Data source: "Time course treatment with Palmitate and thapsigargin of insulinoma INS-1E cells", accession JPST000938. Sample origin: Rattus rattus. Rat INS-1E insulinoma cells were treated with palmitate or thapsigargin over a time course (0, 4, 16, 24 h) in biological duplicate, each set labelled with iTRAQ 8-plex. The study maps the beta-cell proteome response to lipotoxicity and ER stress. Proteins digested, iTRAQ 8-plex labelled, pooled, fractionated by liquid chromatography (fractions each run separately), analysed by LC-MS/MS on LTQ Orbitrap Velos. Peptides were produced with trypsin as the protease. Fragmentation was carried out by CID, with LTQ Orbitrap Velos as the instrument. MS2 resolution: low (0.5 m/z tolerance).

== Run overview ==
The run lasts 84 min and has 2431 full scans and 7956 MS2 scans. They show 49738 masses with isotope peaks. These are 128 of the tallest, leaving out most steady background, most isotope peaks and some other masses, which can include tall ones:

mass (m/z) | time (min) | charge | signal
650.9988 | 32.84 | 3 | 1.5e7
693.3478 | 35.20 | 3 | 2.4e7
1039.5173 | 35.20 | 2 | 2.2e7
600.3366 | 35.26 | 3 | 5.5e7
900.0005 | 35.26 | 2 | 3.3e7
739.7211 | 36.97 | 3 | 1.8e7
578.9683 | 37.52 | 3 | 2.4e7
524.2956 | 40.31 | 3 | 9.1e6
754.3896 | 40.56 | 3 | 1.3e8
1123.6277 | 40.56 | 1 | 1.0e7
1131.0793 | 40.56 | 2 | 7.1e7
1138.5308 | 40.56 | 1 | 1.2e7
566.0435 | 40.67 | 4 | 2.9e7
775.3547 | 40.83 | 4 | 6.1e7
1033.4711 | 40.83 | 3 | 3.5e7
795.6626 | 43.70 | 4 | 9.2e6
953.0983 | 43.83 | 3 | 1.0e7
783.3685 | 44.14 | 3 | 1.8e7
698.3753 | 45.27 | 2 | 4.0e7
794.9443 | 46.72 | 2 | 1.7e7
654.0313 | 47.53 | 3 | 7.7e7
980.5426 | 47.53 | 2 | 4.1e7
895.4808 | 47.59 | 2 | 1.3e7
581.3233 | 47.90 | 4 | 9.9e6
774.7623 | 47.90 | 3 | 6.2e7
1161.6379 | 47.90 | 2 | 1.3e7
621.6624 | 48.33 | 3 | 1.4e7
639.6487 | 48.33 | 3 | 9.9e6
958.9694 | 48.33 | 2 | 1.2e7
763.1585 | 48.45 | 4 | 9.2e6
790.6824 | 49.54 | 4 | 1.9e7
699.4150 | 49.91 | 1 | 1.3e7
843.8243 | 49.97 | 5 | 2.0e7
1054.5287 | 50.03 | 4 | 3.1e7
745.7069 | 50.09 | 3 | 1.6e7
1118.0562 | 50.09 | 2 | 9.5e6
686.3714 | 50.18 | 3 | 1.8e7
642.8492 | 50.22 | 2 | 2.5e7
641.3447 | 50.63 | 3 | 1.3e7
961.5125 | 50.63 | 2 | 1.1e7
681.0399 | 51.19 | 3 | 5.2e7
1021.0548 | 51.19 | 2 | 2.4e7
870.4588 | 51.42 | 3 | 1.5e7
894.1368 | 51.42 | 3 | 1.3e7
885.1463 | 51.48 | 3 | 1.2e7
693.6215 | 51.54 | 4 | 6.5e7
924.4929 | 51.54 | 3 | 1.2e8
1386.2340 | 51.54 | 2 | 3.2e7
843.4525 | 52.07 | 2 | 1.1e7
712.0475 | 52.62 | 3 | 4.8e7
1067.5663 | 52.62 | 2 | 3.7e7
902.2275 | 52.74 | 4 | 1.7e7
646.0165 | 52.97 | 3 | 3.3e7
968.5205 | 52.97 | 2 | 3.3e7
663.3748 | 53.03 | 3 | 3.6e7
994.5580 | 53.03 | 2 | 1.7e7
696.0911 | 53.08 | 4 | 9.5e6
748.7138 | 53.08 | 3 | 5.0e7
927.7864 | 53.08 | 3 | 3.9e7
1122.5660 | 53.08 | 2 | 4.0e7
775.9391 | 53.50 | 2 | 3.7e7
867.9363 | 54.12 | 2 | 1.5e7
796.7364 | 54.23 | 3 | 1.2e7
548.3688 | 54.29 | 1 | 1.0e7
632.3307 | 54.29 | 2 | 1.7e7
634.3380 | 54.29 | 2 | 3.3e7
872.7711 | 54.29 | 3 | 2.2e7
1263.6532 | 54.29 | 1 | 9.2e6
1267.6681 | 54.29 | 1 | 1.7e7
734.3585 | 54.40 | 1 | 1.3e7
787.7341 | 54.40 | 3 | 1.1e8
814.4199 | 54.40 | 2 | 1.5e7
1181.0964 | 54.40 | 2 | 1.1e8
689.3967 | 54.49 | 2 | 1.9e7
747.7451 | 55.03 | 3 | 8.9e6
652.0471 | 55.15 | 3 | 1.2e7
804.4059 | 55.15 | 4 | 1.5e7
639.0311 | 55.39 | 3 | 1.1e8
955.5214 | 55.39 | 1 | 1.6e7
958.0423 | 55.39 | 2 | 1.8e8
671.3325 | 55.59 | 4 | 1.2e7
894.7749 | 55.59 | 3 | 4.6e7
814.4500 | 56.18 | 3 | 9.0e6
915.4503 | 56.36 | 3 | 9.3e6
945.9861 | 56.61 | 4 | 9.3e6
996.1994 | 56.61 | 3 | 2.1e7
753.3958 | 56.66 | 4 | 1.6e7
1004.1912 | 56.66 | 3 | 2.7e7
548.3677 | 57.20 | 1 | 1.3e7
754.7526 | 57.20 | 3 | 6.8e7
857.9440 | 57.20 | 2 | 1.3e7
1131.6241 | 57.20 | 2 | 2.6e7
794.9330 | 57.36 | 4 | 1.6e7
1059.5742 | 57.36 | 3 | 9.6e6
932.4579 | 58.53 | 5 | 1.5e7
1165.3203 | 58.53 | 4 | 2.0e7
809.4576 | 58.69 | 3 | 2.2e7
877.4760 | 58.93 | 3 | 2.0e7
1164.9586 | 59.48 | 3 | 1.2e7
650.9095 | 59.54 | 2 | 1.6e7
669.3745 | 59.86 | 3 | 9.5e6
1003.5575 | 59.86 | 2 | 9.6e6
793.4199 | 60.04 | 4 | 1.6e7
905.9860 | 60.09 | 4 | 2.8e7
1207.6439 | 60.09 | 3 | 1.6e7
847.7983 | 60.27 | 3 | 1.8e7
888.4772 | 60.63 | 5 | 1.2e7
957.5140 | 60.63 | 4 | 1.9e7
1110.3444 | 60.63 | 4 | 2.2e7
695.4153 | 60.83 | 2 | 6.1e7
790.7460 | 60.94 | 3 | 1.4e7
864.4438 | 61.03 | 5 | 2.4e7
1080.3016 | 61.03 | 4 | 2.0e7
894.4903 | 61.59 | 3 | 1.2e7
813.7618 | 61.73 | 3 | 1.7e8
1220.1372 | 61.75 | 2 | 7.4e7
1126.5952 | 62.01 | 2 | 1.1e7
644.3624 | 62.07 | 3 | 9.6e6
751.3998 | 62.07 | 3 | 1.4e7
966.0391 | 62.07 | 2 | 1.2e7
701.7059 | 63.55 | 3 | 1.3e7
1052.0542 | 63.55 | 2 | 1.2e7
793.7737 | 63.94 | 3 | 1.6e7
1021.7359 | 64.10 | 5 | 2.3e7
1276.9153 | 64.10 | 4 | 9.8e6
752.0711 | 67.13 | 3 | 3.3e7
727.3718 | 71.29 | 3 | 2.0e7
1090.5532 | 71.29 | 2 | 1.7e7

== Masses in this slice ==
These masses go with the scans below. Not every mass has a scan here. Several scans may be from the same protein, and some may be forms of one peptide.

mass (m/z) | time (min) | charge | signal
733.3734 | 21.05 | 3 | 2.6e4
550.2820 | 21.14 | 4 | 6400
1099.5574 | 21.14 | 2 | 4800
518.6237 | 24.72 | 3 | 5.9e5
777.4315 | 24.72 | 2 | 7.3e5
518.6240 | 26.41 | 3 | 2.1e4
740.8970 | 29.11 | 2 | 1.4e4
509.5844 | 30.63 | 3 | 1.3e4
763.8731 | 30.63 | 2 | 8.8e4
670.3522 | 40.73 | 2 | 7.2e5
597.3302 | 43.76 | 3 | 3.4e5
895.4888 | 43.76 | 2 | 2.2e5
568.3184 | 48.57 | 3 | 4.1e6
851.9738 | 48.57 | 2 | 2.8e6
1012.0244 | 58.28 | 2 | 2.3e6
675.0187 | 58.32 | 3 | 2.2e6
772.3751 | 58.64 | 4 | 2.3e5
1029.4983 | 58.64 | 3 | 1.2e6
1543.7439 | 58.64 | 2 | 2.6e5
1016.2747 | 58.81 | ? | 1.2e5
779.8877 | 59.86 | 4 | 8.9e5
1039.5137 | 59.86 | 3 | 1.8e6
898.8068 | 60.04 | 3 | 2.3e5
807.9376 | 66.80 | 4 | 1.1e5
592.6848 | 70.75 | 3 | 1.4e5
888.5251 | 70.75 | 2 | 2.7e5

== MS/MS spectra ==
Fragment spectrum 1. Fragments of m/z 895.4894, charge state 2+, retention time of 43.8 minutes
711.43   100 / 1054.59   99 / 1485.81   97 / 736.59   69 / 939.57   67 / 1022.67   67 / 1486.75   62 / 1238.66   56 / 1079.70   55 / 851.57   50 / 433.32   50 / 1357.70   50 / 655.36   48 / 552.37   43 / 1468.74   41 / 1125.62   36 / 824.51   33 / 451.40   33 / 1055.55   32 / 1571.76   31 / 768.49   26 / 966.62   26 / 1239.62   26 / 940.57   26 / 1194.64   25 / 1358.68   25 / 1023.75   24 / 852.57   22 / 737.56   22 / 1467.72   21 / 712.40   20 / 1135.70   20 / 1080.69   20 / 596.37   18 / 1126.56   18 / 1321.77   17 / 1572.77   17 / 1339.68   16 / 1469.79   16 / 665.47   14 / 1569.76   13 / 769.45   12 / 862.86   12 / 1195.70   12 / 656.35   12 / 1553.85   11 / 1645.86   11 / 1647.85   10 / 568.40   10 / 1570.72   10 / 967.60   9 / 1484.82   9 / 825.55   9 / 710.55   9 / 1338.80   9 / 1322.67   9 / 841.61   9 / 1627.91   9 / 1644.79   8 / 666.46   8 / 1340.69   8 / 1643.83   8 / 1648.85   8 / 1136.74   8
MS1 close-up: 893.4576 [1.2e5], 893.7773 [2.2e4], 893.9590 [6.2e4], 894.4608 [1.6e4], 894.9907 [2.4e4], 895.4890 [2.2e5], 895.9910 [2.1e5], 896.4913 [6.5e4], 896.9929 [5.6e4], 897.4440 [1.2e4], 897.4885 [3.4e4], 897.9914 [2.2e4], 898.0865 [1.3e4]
Candidate sequences:
- (+304.21)-QYDIDDAITK(+304.21): 99%
Peaks accounted for: 433.32 -> b1; 451.40 -> y1; 552.37 -> y2; 568.40 -> a2; 596.37 -> b2; 665.47 -> y3; 711.43 -> b3; 712.40 -> b3 M+1; 736.59 -> y4; 737.56 -> y4 M+1; 824.51 -> b4; 825.55 -> b4 M+1; 851.57 -> y5; 852.57 -> y5 M+1; 939.57 -> b5; 940.57 -> b5 M+1; 966.62 -> y6; 967.60 -> y6 M+1; 1054.59 -> b6; 1055.55 -> b6 M+1; 1079.70 -> y7; 1080.69 -> y7 M+1; 1125.62 -> b7; 1126.56 -> b7 M+1; 1194.64 -> y8; 1195.70 -> y8 M+1; 1238.66 -> b8; 1239.62 -> b8 M+1; 1321.77 -> b9-H2O; 1339.68 -> b9; 1340.69 -> b9 M+1; 1357.70 -> y9; 1358.68 -> y9 M+1

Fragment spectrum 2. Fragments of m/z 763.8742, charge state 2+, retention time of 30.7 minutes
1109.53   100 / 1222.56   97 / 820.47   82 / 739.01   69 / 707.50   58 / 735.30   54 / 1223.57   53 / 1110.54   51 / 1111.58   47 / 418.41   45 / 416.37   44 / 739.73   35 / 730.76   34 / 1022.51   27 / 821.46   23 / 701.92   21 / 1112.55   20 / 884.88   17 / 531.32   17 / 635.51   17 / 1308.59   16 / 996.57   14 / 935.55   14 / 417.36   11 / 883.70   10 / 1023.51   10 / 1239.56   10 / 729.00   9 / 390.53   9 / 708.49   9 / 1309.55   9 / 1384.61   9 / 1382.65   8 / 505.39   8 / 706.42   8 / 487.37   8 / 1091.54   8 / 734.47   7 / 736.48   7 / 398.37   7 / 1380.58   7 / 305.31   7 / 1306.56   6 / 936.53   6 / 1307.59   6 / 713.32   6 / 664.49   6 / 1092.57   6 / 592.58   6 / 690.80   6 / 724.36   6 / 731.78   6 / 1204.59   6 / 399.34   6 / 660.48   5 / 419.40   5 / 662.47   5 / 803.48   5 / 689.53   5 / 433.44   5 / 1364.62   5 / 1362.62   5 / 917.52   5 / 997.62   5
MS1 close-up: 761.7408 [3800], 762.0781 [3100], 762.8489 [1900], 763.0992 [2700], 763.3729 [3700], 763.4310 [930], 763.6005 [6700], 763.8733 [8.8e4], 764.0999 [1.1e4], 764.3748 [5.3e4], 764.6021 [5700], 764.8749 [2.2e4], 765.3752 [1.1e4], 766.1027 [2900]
Candidate sequences:
- (+304.21)-LSSDC(+57.02)EDQIR: 99%
Peaks accounted for: 390.53 -> a1; 398.37 -> y3-H2O; 416.37 -> y3; 417.36 -> y3 M+1; 418.41 -> b1; 419.40 -> b1 M+1; 487.37 -> b2-H2O; 505.39 -> b2; 531.32 -> y4; 592.58 -> b3; 660.48 -> y5; 689.53 -> b4-H2O; 707.50 -> b4; 708.49 -> b4 M+1; 803.48 -> y6-NH3; 820.47 -> y6; 821.46 -> y6 M+1; 917.52 -> y7-H2O; 935.55 -> y7; 936.53 -> y7 M+1; 996.57 -> b6; 997.62 -> b6 M+1; 1022.51 -> y8; 1023.51 -> y8 M+1; 1091.54 -> y9-H2O; 1109.53 -> y9; 1110.54 -> y9 M+1; 1239.56 -> b8

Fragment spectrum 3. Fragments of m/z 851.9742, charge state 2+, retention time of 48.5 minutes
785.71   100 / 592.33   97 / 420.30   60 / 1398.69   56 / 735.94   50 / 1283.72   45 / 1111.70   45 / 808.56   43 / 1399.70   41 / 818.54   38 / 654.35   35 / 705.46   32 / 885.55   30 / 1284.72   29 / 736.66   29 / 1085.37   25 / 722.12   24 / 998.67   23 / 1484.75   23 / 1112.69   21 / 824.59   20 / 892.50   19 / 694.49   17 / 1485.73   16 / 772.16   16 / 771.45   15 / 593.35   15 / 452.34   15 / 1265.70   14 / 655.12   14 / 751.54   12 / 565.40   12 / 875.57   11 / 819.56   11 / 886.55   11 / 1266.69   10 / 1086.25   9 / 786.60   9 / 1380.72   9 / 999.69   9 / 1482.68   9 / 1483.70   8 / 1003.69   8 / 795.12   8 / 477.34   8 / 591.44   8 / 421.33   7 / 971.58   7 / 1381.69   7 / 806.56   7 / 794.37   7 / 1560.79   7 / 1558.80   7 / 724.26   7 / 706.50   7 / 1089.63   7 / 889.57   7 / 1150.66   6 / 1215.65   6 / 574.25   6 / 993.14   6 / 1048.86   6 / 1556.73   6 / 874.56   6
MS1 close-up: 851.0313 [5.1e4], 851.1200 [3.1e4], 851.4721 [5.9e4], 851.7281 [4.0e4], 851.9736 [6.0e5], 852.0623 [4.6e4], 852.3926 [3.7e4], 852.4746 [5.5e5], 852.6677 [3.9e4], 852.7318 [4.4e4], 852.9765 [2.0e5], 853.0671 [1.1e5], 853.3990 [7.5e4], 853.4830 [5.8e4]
Candidate sequences:
- (+304.21)-DGDILGK(+304.21)YVD: 99%
Peaks accounted for: 420.30 -> b1; 421.33 -> b1 M+1; 477.34 -> b2; 574.25 -> b3-H2O; 592.33 -> b3; 593.35 -> b3 M+1; 654.35 -> b7²⁺; 705.46 -> b4; 706.50 -> b4 M+1; 735.94 -> b8²⁺; 785.71 -> b9²⁺; 818.54 -> b5; 819.56 -> b5 M+1; 875.57 -> b6; 885.55 -> y5; 886.55 -> y5 M+1; 998.67 -> y6; 999.69 -> y6 M+1; 1111.70 -> y7; 1112.69 -> y7 M+1; 1265.70 -> y9-H2O; 1283.72 -> y9; 1284.72 -> y9 M+1

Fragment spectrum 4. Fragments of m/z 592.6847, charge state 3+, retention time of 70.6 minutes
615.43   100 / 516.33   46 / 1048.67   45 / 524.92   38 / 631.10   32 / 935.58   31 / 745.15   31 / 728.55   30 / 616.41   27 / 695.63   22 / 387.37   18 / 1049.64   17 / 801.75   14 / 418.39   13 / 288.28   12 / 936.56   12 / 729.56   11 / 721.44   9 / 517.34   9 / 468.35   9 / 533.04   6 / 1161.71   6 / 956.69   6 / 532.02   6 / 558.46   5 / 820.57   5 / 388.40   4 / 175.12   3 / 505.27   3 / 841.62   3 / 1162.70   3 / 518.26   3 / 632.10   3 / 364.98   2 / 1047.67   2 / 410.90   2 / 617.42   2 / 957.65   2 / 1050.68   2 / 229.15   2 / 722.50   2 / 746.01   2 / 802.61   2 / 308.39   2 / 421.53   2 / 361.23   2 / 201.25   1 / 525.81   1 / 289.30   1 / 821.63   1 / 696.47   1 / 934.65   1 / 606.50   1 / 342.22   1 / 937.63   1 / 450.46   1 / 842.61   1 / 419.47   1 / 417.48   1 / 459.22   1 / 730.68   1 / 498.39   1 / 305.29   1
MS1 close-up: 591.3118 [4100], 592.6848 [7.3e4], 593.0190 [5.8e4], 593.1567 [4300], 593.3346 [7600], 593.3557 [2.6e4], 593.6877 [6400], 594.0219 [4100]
Candidate sequences:
- (+304.21)-LSTDVDLIVEVLR: 99%
Peaks accounted for: 175.12 -> y1; 288.28 -> y2; 364.98 -> y6²⁺; 387.37 -> y3; 388.40 -> y3 M+1; 410.90 -> b5²⁺; 418.39 -> b1; 419.47 -> b1 M+1; 468.35 -> b6²⁺; 505.27 -> b2; 516.33 -> y4; 517.34 -> y4 M+1; 524.92 -> b7²⁺; 606.50 -> b3; 615.43 -> y5; 616.41 -> y5 M+1; 631.10 -> b9²⁺; 695.63 -> b10²⁺; 721.44 -> b4; 722.50 -> b4 M+1; 728.55 -> y6; 729.56 -> y6 M+1; 745.15 -> b11²⁺; 801.75 -> b12²⁺; 820.57 -> b5; 821.63 -> b5 M+1; 841.62 -> y7; 842.61 -> y7 M+1; 935.58 -> b6; 936.56 -> b6 M+1; 956.69 -> y8; 957.65 -> y8 M+1; 1048.67 -> b7; 1049.64 -> b7 M+1; 1161.71 -> b8; 1162.70 -> b8 M+1

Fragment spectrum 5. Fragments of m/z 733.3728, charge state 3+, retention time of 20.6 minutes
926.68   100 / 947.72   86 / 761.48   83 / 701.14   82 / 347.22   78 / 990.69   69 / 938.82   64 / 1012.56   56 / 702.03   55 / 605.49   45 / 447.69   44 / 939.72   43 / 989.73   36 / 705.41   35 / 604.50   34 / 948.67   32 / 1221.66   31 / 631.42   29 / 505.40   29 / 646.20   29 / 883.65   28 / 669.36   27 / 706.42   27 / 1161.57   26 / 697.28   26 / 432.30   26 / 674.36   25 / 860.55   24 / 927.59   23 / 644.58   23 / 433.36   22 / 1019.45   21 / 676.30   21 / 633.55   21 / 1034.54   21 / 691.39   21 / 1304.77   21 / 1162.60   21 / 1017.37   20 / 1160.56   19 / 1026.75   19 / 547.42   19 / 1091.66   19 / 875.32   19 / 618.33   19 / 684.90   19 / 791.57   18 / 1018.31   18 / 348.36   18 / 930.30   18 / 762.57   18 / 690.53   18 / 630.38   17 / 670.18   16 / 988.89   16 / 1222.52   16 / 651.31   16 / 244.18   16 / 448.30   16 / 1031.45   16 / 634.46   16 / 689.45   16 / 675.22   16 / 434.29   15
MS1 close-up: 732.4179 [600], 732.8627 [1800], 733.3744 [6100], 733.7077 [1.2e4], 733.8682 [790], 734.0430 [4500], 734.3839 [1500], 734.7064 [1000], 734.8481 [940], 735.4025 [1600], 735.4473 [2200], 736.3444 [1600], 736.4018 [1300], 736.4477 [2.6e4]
Candidate sequences:
- (+304.21)-QNVDVEAEDK(+304.21)DGDR: 99%
Peaks accounted for: 347.22 -> y3; 505.40 -> y6²⁺; 547.42 -> b2; 605.49 -> y8²⁺; 761.48 -> b4; 762.57 -> b4 M+1; 860.55 -> b5; 883.65 -> y13²⁺; 926.68 -> b11²⁺; 989.73 -> b6; 1012.56 -> b13²⁺; 1304.77 -> b9

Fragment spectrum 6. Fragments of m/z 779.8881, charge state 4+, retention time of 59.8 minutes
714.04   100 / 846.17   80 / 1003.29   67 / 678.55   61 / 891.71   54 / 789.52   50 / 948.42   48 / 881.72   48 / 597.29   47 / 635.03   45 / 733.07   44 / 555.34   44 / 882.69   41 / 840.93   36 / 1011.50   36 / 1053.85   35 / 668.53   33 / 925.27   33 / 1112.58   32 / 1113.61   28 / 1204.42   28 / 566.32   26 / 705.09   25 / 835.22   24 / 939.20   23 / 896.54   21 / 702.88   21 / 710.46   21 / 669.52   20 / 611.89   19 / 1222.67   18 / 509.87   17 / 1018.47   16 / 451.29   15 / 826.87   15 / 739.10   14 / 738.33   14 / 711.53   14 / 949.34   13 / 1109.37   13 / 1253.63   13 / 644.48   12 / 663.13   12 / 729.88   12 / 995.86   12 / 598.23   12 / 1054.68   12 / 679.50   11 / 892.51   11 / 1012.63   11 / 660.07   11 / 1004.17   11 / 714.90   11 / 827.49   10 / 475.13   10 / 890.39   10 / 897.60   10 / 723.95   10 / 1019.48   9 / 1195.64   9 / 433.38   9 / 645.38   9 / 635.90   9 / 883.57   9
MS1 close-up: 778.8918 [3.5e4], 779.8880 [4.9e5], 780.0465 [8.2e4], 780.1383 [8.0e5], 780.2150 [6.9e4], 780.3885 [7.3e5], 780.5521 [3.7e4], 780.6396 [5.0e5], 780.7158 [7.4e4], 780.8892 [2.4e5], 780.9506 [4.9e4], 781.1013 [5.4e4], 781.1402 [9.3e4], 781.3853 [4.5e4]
Candidate sequences:
- (+304.21)-GAGTDENC(+57.02)LIEILASRTN(+0.98)GEIFQM(+15.99)R: 95%
Peaks accounted for: 433.38 -> b2; 597.29 -> y4; 598.23 -> y4 M+1; 635.03 -> y10²⁺; 678.55 -> y11²⁺; 710.46 -> y5; 714.04 -> y12²⁺; 789.52 -> b12²⁺; 826.87 -> y14²⁺; 846.17 -> b13²⁺; 881.72 -> b14²⁺; 891.71 -> y15²⁺; 896.54 -> y7; 897.60 -> y7 M+1; 925.27 -> b15²⁺; 948.42 -> y16²⁺; 1003.29 -> b16²⁺; 1011.50 -> y8; 1012.63 -> y8 M+1; 1053.85 -> b17²⁺; 1109.37 -> b8; 1112.58 -> y9; 1113.61 -> y9 M+1; 1222.67 -> b9

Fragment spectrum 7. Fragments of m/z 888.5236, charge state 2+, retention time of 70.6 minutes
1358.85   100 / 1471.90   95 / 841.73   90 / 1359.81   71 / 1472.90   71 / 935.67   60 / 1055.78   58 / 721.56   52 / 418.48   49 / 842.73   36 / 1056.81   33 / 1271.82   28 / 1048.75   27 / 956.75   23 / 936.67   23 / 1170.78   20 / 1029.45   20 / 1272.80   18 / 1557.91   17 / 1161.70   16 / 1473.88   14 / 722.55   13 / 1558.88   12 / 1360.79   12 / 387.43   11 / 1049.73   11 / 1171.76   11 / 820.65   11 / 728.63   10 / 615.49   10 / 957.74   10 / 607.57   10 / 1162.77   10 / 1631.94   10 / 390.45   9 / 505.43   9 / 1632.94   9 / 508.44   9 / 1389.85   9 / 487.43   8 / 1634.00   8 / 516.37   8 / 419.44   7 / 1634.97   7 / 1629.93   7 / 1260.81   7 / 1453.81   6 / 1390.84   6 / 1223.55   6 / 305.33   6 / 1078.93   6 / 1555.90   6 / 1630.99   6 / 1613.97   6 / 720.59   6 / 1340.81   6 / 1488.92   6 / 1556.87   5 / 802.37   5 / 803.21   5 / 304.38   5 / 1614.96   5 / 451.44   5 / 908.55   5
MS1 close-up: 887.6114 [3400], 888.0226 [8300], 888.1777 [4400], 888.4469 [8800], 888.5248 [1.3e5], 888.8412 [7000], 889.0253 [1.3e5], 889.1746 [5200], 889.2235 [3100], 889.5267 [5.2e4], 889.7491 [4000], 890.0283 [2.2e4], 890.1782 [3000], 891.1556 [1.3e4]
Same neutral mass as scan 4, at another charge and at about the same time. Recurring here: scan 4's b7, b8, y3, y4, y5, y6, y7 and y8.
Candidate sequences:
- (+304.21)-LSTDVDLIVEVLR: 99%
Peaks accounted for: 387.43 -> y3; 390.45 -> a1; 418.48 -> b1; 419.44 -> b1 M+1; 487.43 -> b2-H2O; 505.43 -> b2; 516.37 -> y4; 615.49 -> y5; 721.56 -> b4; 722.55 -> b4 M+1; 728.63 -> y6; 820.65 -> b5; 841.73 -> y7; 842.73 -> y7 M+1; 935.67 -> b6; 936.67 -> b6 M+1; 956.75 -> y8; 957.74 -> y8 M+1; 1048.75 -> b7; 1049.73 -> b7 M+1; 1055.78 -> y9; 1056.81 -> y9 M+1; 1161.70 -> b8; 1162.77 -> b8 M+1; 1170.78 -> y10; 1171.76 -> y10 M+1; 1260.81 -> b9; 1271.82 -> y11; 1272.80 -> y11 M+1; 1340.81 -> y12-H2O; 1358.85 -> y12; 1359.81 -> y12 M+1; 1389.85 -> b10; 1390.84 -> b10 M+1; 1488.92 -> b11

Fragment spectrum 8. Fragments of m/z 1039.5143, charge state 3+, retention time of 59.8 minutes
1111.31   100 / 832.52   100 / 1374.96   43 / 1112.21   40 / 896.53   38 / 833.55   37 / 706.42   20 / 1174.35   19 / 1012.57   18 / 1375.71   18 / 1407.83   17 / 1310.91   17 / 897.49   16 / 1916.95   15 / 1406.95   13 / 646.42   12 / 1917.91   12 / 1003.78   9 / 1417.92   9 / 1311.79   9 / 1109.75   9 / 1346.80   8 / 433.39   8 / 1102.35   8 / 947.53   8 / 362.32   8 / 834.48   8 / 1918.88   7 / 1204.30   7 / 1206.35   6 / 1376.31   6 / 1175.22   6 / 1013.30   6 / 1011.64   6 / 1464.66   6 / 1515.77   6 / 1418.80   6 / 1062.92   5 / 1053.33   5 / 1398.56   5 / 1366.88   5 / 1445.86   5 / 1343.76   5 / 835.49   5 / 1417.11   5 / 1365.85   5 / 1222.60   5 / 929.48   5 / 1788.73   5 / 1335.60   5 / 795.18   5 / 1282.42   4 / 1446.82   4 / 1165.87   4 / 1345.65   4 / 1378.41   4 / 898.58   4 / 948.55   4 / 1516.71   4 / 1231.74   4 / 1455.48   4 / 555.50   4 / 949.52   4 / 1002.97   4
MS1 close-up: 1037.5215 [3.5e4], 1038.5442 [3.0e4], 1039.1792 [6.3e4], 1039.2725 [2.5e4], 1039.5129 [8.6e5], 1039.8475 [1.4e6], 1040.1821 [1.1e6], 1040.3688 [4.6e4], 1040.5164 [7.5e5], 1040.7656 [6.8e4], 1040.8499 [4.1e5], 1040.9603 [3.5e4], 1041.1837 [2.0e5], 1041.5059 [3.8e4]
The same neutral mass as scan 6, in a different charge state and at about the same time. Recurring here: that scan's b2, b8, b9, b16²⁺, y7 and y8.
Candidate sequences:
- (+304.21)-GAGTDENC(+57.02)LIEILASRTN(+0.98)GEIFQM(+15.99)R: 95%
Peaks accounted for: 362.32 -> b1; 433.39 -> b2; 706.42 -> b5; 896.53 -> y7; 897.49 -> y7 M+1; 1002.97 -> b16²⁺; 1011.64 -> y8; 1102.35 -> b18-H2O²⁺; 1109.75 -> b8; 1111.31 -> b18²⁺; 1204.30 -> b20²⁺; 1206.35 -> y20²⁺; 1222.60 -> b9; 1335.60 -> b10; 1378.41 -> y24²⁺; 1398.56 -> b23²⁺; 1464.66 -> b11

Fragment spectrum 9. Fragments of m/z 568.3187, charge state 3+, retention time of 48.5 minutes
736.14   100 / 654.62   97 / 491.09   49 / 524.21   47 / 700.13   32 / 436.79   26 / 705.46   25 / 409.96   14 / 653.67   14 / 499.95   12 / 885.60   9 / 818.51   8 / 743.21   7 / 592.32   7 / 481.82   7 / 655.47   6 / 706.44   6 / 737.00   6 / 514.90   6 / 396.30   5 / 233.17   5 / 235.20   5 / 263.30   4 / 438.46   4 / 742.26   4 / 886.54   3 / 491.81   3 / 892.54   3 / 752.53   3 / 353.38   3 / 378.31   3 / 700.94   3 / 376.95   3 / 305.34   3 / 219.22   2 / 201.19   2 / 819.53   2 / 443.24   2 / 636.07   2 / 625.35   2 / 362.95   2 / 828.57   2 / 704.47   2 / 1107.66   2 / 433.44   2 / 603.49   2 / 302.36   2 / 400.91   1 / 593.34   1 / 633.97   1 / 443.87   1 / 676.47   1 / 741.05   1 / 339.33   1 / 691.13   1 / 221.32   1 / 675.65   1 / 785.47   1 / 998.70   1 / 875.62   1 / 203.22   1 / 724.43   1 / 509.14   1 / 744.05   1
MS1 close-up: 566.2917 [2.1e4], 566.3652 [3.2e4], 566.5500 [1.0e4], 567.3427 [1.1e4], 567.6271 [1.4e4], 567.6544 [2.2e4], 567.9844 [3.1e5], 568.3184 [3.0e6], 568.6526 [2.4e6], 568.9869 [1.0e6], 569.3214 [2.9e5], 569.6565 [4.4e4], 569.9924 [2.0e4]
Same neutral mass as scan 3, at another charge and at about the same time. Recurring here: scan 3's b3, b4, b5, b7²⁺, b8²⁺ and y5.
Candidate sequences:
- (+304.21)-DGDILGK(+304.21)YVD: 99%
Peaks accounted for: 233.17 -> y2; 378.31 -> y3-H2O; 396.30 -> y3; 409.96 -> b5²⁺; 438.46 -> b6²⁺; 443.24 -> y5²⁺; 499.95 -> y6²⁺; 592.32 -> b3; 593.34 -> b3 M+1; 654.62 -> b7²⁺; 705.46 -> b4; 706.44 -> b4 M+1; 736.14 -> b8²⁺; 818.51 -> b5; 819.53 -> b5 M+1; 885.60 -> y5; 886.54 -> y5 M+1

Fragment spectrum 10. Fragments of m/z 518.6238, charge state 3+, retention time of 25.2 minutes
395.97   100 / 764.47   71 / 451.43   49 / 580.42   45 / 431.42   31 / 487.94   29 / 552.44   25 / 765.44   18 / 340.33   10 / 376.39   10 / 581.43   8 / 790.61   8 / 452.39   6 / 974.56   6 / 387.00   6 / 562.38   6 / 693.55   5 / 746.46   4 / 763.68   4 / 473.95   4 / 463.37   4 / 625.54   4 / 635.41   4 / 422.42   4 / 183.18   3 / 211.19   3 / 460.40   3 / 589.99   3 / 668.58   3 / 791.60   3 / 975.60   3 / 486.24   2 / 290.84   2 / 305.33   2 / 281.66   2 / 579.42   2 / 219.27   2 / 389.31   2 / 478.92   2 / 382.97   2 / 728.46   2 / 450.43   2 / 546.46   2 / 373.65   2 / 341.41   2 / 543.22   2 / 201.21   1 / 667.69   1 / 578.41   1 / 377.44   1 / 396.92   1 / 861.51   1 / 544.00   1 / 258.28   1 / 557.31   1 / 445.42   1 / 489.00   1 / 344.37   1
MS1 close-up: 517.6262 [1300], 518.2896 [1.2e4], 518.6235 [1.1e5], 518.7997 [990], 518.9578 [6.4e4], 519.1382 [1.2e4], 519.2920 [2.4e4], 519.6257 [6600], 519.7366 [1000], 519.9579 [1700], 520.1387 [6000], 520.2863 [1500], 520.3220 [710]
Candidate sequences:
- (+304.21)-ASN(+0.98)GEPLEK(+304.21): 99%
Peaks accounted for: 290.84 -> y2²⁺; 376.39 -> b1; 377.44 -> b1 M+1; 395.97 -> y4²⁺; 422.42 -> b6-H2O²⁺; 431.42 -> b6²⁺; 451.43 -> y1; 452.39 -> y1 M+1; 460.40 -> y5²⁺; 463.37 -> b2; 487.94 -> b7²⁺; 552.44 -> b8²⁺; 562.38 -> y2-H2O; 580.42 -> y2; 581.43 -> y2 M+1; 589.99 -> y8²⁺; 635.41 -> b4; 693.55 -> y3; 746.46 -> b5-H2O; 764.47 -> b5; 765.44 -> b5 M+1; 790.61 -> y4; 791.60 -> y4 M+1; 861.51 -> b6; 974.56 -> b7; 975.60 -> b7 M+1

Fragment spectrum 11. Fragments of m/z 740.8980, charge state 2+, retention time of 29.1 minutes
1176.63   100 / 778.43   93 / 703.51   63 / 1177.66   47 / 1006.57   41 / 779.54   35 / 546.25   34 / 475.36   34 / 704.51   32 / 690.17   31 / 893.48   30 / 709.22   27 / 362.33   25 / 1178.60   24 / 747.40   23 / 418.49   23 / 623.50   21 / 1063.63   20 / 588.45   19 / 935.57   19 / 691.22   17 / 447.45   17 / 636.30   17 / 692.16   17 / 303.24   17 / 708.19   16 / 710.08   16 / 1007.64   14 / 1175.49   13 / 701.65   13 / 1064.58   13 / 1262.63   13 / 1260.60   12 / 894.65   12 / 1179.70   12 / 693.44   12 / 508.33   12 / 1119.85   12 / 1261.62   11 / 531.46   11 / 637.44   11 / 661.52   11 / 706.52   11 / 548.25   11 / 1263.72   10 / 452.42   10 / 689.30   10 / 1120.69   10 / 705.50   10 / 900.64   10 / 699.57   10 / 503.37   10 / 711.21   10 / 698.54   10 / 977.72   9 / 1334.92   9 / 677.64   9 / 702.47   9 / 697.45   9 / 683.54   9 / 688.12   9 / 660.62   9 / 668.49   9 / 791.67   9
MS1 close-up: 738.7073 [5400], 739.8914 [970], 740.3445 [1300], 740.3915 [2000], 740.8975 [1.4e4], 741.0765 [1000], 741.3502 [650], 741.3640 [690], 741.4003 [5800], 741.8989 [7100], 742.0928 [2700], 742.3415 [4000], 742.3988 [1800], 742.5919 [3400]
Candidate sequences:
- (+304.21)-GIIDSTTGEQR: 99%
Peaks accounted for: 303.24 -> y2; 362.33 -> b1; 447.45 -> a2 or y8²⁺; 475.36 -> b2; 588.45 -> b3; 703.51 -> b4; 704.51 -> b4 M+1; 778.43 -> y7; 779.54 -> y7 M+1; 893.48 -> y8; 894.65 -> y8 M+1; 1006.57 -> y9; 1007.64 -> y9 M+1

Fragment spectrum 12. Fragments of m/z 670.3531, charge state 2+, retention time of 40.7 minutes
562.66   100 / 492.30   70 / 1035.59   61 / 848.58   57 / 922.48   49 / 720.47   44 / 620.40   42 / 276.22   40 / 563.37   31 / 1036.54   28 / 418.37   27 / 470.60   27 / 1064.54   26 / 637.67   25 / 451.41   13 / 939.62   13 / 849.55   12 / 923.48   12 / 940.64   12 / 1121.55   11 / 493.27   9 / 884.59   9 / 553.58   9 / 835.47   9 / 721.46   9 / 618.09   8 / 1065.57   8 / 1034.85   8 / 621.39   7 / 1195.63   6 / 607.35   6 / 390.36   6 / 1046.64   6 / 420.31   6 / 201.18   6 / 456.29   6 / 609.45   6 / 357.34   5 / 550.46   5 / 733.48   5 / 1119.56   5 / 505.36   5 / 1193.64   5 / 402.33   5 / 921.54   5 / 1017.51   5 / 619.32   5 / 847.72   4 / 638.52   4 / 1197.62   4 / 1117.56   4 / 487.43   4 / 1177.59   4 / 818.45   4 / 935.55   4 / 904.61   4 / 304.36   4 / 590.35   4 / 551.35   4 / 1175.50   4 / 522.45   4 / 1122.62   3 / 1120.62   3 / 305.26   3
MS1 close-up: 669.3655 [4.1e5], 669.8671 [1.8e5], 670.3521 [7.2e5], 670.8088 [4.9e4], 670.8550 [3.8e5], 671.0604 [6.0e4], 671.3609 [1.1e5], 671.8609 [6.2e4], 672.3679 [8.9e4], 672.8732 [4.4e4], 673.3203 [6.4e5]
Candidate sequences:
- (+304.21)-LSDLDSETR: 99%
Peaks accounted for: 276.22 -> y2; 304.36 -> y5²⁺; 390.36 -> a1; 418.37 -> b1; 487.43 -> b2-H2O; 492.30 -> y4; 493.27 -> y4 M+1; 505.36 -> b2; 590.35 -> y5-NH3; 607.35 -> y5; 620.40 -> b3; 621.39 -> b3 M+1; 720.47 -> y6; 721.46 -> y6 M+1; 733.48 -> b4; 818.45 -> y7-NH3; 835.47 -> y7; 848.58 -> b5; 849.55 -> b5 M+1; 922.48 -> y8; 923.48 -> y8 M+1; 935.55 -> b6; 1046.64 -> b7-H2O; 1064.54 -> b7; 1065.57 -> b7 M+1

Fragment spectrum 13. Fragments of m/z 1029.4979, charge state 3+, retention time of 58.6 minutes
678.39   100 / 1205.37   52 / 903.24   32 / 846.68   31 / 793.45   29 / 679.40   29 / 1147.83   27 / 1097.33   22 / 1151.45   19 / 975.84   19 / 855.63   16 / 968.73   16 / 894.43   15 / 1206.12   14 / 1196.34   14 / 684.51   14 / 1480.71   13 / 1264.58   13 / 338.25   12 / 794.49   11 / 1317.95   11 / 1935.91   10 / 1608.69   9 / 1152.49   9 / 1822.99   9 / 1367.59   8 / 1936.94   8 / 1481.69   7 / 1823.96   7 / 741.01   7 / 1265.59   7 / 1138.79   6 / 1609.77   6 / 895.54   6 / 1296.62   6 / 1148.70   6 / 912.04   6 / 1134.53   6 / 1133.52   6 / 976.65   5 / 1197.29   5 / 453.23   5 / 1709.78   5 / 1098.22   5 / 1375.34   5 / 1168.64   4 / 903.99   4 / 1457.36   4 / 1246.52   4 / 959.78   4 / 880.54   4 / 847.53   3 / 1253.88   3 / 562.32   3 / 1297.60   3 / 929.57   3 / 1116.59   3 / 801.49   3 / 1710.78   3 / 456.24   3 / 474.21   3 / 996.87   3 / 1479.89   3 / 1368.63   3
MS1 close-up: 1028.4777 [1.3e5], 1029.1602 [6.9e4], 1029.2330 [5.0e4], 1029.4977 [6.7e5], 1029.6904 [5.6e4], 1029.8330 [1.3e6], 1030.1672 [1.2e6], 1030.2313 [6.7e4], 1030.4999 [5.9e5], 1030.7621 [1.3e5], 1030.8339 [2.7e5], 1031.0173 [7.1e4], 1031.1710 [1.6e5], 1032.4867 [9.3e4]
Candidate sequences:
- (+304.21)-GSLGM(+15.99)NC(+57.02)QQALQTLIQETDPGADYR: 99%
Peaks accounted for: 338.25 -> y2; 453.23 -> y3; 562.32 -> b3; 678.39 -> y6; 679.40 -> y6 M+1; 684.51 -> b10²⁺; 793.45 -> y7; 794.49 -> y7 M+1; 846.68 -> b13-H2O²⁺; 855.63 -> b13²⁺; 880.54 -> b6; 894.43 -> y8; 895.54 -> y8 M+1; 903.24 -> b14-H2O²⁺; 912.04 -> b14²⁺; 968.73 -> b15²⁺; 1097.33 -> b17²⁺; 1133.52 -> y10-H2O; 1134.53 -> y10-NH3; 1138.79 -> b18-H2O²⁺; 1147.83 -> b18²⁺; 1151.45 -> y10; 1152.49 -> y10 M+1; 1168.64 -> b8; 1196.34 -> b19-H2O²⁺; 1205.37 -> b19²⁺; 1246.52 -> y11-H2O; 1253.88 -> b20²⁺; 1264.58 -> y11; 1265.59 -> y11 M+1; 1296.62 -> b9; 1297.60 -> b9 M+1; 1317.95 -> b22²⁺; 1367.59 -> b10; 1368.63 -> b10 M+1; 1375.34 -> b23²⁺; 1480.71 -> b11; 1481.69 -> b11 M+1; 1608.69 -> b12; 1609.77 -> b12 M+1; 1709.78 -> b13; 1710.78 -> b13 M+1; 1822.99 -> b14; 1823.96 -> b14 M+1; 1935.91 -> b15; 1936.94 -> b15 M+1

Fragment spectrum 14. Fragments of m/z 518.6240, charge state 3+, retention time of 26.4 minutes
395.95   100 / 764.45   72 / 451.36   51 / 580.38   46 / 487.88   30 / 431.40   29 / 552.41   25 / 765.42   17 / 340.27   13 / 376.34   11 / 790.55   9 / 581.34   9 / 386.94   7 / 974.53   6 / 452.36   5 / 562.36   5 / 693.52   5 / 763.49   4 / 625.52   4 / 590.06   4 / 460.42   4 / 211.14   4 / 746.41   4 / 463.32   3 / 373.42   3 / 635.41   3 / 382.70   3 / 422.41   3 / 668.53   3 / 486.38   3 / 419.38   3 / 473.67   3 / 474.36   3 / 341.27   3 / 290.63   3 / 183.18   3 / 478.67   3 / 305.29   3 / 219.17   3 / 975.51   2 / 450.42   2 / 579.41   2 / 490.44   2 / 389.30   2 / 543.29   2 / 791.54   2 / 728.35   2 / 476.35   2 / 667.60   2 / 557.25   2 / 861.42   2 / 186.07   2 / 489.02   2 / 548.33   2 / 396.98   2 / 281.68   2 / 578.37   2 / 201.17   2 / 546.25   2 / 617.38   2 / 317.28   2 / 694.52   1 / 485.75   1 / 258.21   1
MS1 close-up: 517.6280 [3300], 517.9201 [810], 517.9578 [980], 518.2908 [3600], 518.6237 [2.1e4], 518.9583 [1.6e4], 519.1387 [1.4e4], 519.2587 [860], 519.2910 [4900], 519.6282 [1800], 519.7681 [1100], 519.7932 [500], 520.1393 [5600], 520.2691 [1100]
Same precursor as scan 10. The peaks in common include scan 10's b8²⁺, y1, y2, y3, y4, y4²⁺, y5²⁺ and y8²⁺.
Candidate sequences:
- (+304.21)-ASN(+0.98)GEPLEK(+304.21): 99%
Peaks accounted for: 376.34 -> b1; 382.70 -> b5²⁺; 395.95 -> y4²⁺; 431.40 -> b6²⁺; 451.36 -> y1; 452.36 -> y1 M+1; 460.42 -> y5²⁺; 463.32 -> b2; 487.88 -> b7²⁺; 543.29 -> b8-H2O²⁺; 552.41 -> b8²⁺; 562.36 -> y2-H2O; 578.37 -> b3; 580.38 -> y2; 581.34 -> y2 M+1; 590.06 -> y8²⁺; 635.41 -> b4; 693.52 -> y3; 694.52 -> y3 M+1; 746.41 -> b5-H2O; 764.45 -> b5; 765.42 -> b5 M+1; 790.55 -> y4; 791.54 -> y4 M+1; 861.42 -> b6; 974.53 -> b7; 975.51 -> b7 M+1

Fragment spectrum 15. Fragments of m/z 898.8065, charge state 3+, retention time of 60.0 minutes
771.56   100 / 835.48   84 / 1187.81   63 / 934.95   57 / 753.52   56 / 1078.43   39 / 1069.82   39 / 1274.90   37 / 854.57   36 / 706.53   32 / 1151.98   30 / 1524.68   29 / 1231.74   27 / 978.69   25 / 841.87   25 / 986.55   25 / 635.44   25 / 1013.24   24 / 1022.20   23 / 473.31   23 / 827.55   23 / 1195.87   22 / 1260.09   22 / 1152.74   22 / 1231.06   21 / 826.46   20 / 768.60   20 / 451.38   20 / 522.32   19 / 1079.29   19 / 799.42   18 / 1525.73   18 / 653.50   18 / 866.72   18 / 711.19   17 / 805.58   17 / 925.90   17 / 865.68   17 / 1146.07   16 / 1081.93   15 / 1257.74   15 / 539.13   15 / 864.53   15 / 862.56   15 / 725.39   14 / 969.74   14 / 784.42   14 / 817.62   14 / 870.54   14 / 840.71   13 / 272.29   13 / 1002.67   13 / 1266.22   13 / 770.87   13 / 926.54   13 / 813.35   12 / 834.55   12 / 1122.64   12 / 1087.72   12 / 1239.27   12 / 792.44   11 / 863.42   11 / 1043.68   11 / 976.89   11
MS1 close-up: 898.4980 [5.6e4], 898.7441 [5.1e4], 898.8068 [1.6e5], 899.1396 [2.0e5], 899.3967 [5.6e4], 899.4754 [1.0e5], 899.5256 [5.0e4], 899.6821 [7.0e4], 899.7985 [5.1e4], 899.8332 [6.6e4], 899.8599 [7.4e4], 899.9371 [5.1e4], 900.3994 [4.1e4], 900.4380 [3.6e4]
Candidate sequences:
- (+304.21)-NIVEK(+304.21)IDFDSVSSIM(+15.99)ASSQ: 99%
Peaks accounted for: 539.13 -> y5; 653.50 -> b6²⁺; 711.19 -> b7²⁺; 784.42 -> b8²⁺; 826.46 -> y8; 841.87 -> b9²⁺; 934.95 -> b11²⁺; 969.74 -> b12-H2O²⁺; 978.69 -> b12²⁺; 1013.24 -> b13-H2O²⁺; 1022.20 -> b13²⁺; 1069.82 -> b14-H2O²⁺; 1078.43 -> b14²⁺; 1081.93 -> y17²⁺; 1151.98 -> b15²⁺; 1187.81 -> b16²⁺; 1231.06 -> b17²⁺; 1274.90 -> b18²⁺

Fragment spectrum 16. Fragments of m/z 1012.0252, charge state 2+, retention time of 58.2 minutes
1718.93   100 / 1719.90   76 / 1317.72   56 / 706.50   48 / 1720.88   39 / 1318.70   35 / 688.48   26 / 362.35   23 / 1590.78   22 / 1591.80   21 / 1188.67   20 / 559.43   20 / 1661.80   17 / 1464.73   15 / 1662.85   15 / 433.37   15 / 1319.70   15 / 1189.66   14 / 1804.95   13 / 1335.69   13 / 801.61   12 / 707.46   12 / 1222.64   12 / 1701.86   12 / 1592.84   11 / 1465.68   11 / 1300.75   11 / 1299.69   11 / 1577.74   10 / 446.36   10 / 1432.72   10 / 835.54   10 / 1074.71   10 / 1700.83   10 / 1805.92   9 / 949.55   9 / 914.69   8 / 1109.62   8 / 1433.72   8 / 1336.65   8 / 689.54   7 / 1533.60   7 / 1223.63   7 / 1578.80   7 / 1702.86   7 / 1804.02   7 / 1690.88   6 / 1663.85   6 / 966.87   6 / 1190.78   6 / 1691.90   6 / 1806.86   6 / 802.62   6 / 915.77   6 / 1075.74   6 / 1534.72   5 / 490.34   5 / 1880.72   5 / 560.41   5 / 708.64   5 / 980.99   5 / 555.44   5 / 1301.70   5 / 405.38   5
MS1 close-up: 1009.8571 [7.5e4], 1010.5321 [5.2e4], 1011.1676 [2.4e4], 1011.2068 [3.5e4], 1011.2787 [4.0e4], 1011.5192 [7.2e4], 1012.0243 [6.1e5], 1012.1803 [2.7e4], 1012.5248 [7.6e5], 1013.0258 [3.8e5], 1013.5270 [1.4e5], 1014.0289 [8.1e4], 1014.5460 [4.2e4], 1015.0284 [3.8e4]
Against scan 8, the neutral mass is about 1093.49 Da lighter. Recurring here: scan 8's b1, b2, b5, b8, b9, b10 and b11.
Candidate sequences:
- (+304.21)-GAGTDENC(+57.02)LIEILASR: 99%
Peaks accounted for: 362.35 -> b1; 405.38 -> a2; 433.37 -> b2; 446.36 -> y4; 490.34 -> b3; 559.43 -> y5; 560.41 -> y5 M+1; 688.48 -> y6; 689.54 -> y6 M+1; 706.50 -> b5; 707.46 -> b5 M+1; 801.61 -> y7; 802.62 -> y7 M+1; 835.54 -> b6; 914.69 -> y8; 915.77 -> y8 M+1; 949.55 -> b7; 1074.71 -> y9; 1075.74 -> y9 M+1; 1109.62 -> b8; 1188.67 -> y10; 1189.66 -> y10 M+1; 1222.64 -> b9; 1223.63 -> b9 M+1; 1299.69 -> y11-H2O; 1300.75 -> y11-NH3; 1301.70 -> y11-NH3 M+1; 1317.72 -> y11; 1318.70 -> y11 M+1; 1335.69 -> b10; 1336.65 -> b10 M+1; 1432.72 -> y12; 1433.72 -> y12 M+1; 1464.73 -> b11; 1465.68 -> b11 M+1; 1577.74 -> b12; 1578.80 -> b12 M+1; 1590.78 -> y14; 1591.80 -> y14 M+1; 1661.80 -> y15; 1662.85 -> y15 M+1; 1690.88 -> b13; 1691.90 -> b13 M+1

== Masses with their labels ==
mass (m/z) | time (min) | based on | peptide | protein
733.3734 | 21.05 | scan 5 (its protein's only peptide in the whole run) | (+304.21)-QNVDVEAEDK(+304.21)DGDR | Mib1 (rests on one peptide)
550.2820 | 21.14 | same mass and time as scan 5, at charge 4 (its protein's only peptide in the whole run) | (+304.21)-QNVDVEAEDK(+304.21)DGDR | Mib1 (rests on one peptide)
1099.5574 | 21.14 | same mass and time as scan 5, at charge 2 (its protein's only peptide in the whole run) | (+304.21)-QNVDVEAEDK(+304.21)DGDR | Mib1 (rests on one peptide)
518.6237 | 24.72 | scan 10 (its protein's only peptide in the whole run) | (+304.21)-ASN(+0.98)GEPLEK(+304.21) | Mien1 (rests on one peptide)
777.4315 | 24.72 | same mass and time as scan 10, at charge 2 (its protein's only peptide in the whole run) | (+304.21)-ASN(+0.98)GEPLEK(+304.21) | Mien1 (rests on one peptide)
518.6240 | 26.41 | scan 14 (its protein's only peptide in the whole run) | (+304.21)-ASN(+0.98)GEPLEK(+304.21) | Mien1 (rests on one peptide)
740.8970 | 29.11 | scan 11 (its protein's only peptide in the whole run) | (+304.21)-GIIDSTTGEQR | Atp2b3 (rests on one peptide)
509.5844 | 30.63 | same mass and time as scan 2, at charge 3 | (+304.21)-LSSDC(+57.02)EDQIR | Glg1
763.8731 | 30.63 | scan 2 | (+304.21)-LSSDC(+57.02)EDQIR | Glg1
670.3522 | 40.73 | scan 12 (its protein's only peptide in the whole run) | (+304.21)-LSDLDSETR | Nudc (rests on one peptide)
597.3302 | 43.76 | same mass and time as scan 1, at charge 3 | (+304.21)-QYDIDDAITK(+304.21) | a variant or close relative of Plec
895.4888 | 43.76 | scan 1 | (+304.21)-QYDIDDAITK(+304.21) | a variant or close relative of Plec
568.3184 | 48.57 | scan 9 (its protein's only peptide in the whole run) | (+304.21)-DGDILGK(+304.21)YVD | Hspe1 (rests on one peptide)
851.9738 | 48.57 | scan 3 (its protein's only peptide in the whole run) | (+304.21)-DGDILGK(+304.21)YVD | Hspe1 (rests on one peptide)
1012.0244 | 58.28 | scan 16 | (+304.21)-GAGTDENC(+57.02)LIEILASR | Anxa10
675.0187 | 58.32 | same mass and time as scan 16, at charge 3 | (+304.21)-GAGTDENC(+57.02)LIEILASR | Anxa10
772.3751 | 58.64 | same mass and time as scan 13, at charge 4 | (+304.21)-GSLGM(+15.99)NC(+57.02)QQALQTLIQETDPGADYR | Glg1
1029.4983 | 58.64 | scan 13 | (+304.21)-GSLGM(+15.99)NC(+57.02)QQALQTLIQETDPGADYR | Glg1
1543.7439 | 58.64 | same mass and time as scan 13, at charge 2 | (+304.21)-GSLGM(+15.99)NC(+57.02)QQALQTLIQETDPGADYR | Glg1
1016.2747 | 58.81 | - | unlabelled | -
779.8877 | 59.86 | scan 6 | (+304.21)-GAGTDENC(+57.02)LIEILASRTN(+0.98)GEIFQM(+15.99)R | Anxa10
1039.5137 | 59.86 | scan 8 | (+304.21)-GAGTDENC(+57.02)LIEILASRTN(+0.98)GEIFQM(+15.99)R | Anxa10
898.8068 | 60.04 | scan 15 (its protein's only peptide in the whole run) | (+304.21)-NIVEK(+304.21)IDFDSVSSIM(+15.99)ASSQ | Eukaryotic translation initiation factor 3, subunit 12 (Predicted), isoform CRA_b (A6J9M4) (rests on one peptide)
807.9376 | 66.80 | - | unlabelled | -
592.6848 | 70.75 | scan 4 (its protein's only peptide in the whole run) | (+304.21)-LSTDVDLIVEVLR | Larp4b (rests on one peptide)
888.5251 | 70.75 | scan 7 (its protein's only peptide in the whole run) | (+304.21)-LSTDVDLIVEVLR | Larp4b (rests on one peptide)

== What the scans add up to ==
- Scans 2 and 13: 2 peptides of Golgi apparatus protein 1 (Glg1, Q62638, Rattus norvegicus). These scans cover residues 466-490 and 972-981 of its 1171 residues.
- Scans 6, 8 and 16: 2 peptides of Annexin A10 (Anxa10, A0ABK0L9T9, Rattus norvegicus). These scans cover residues 109-133 of its 329 residues.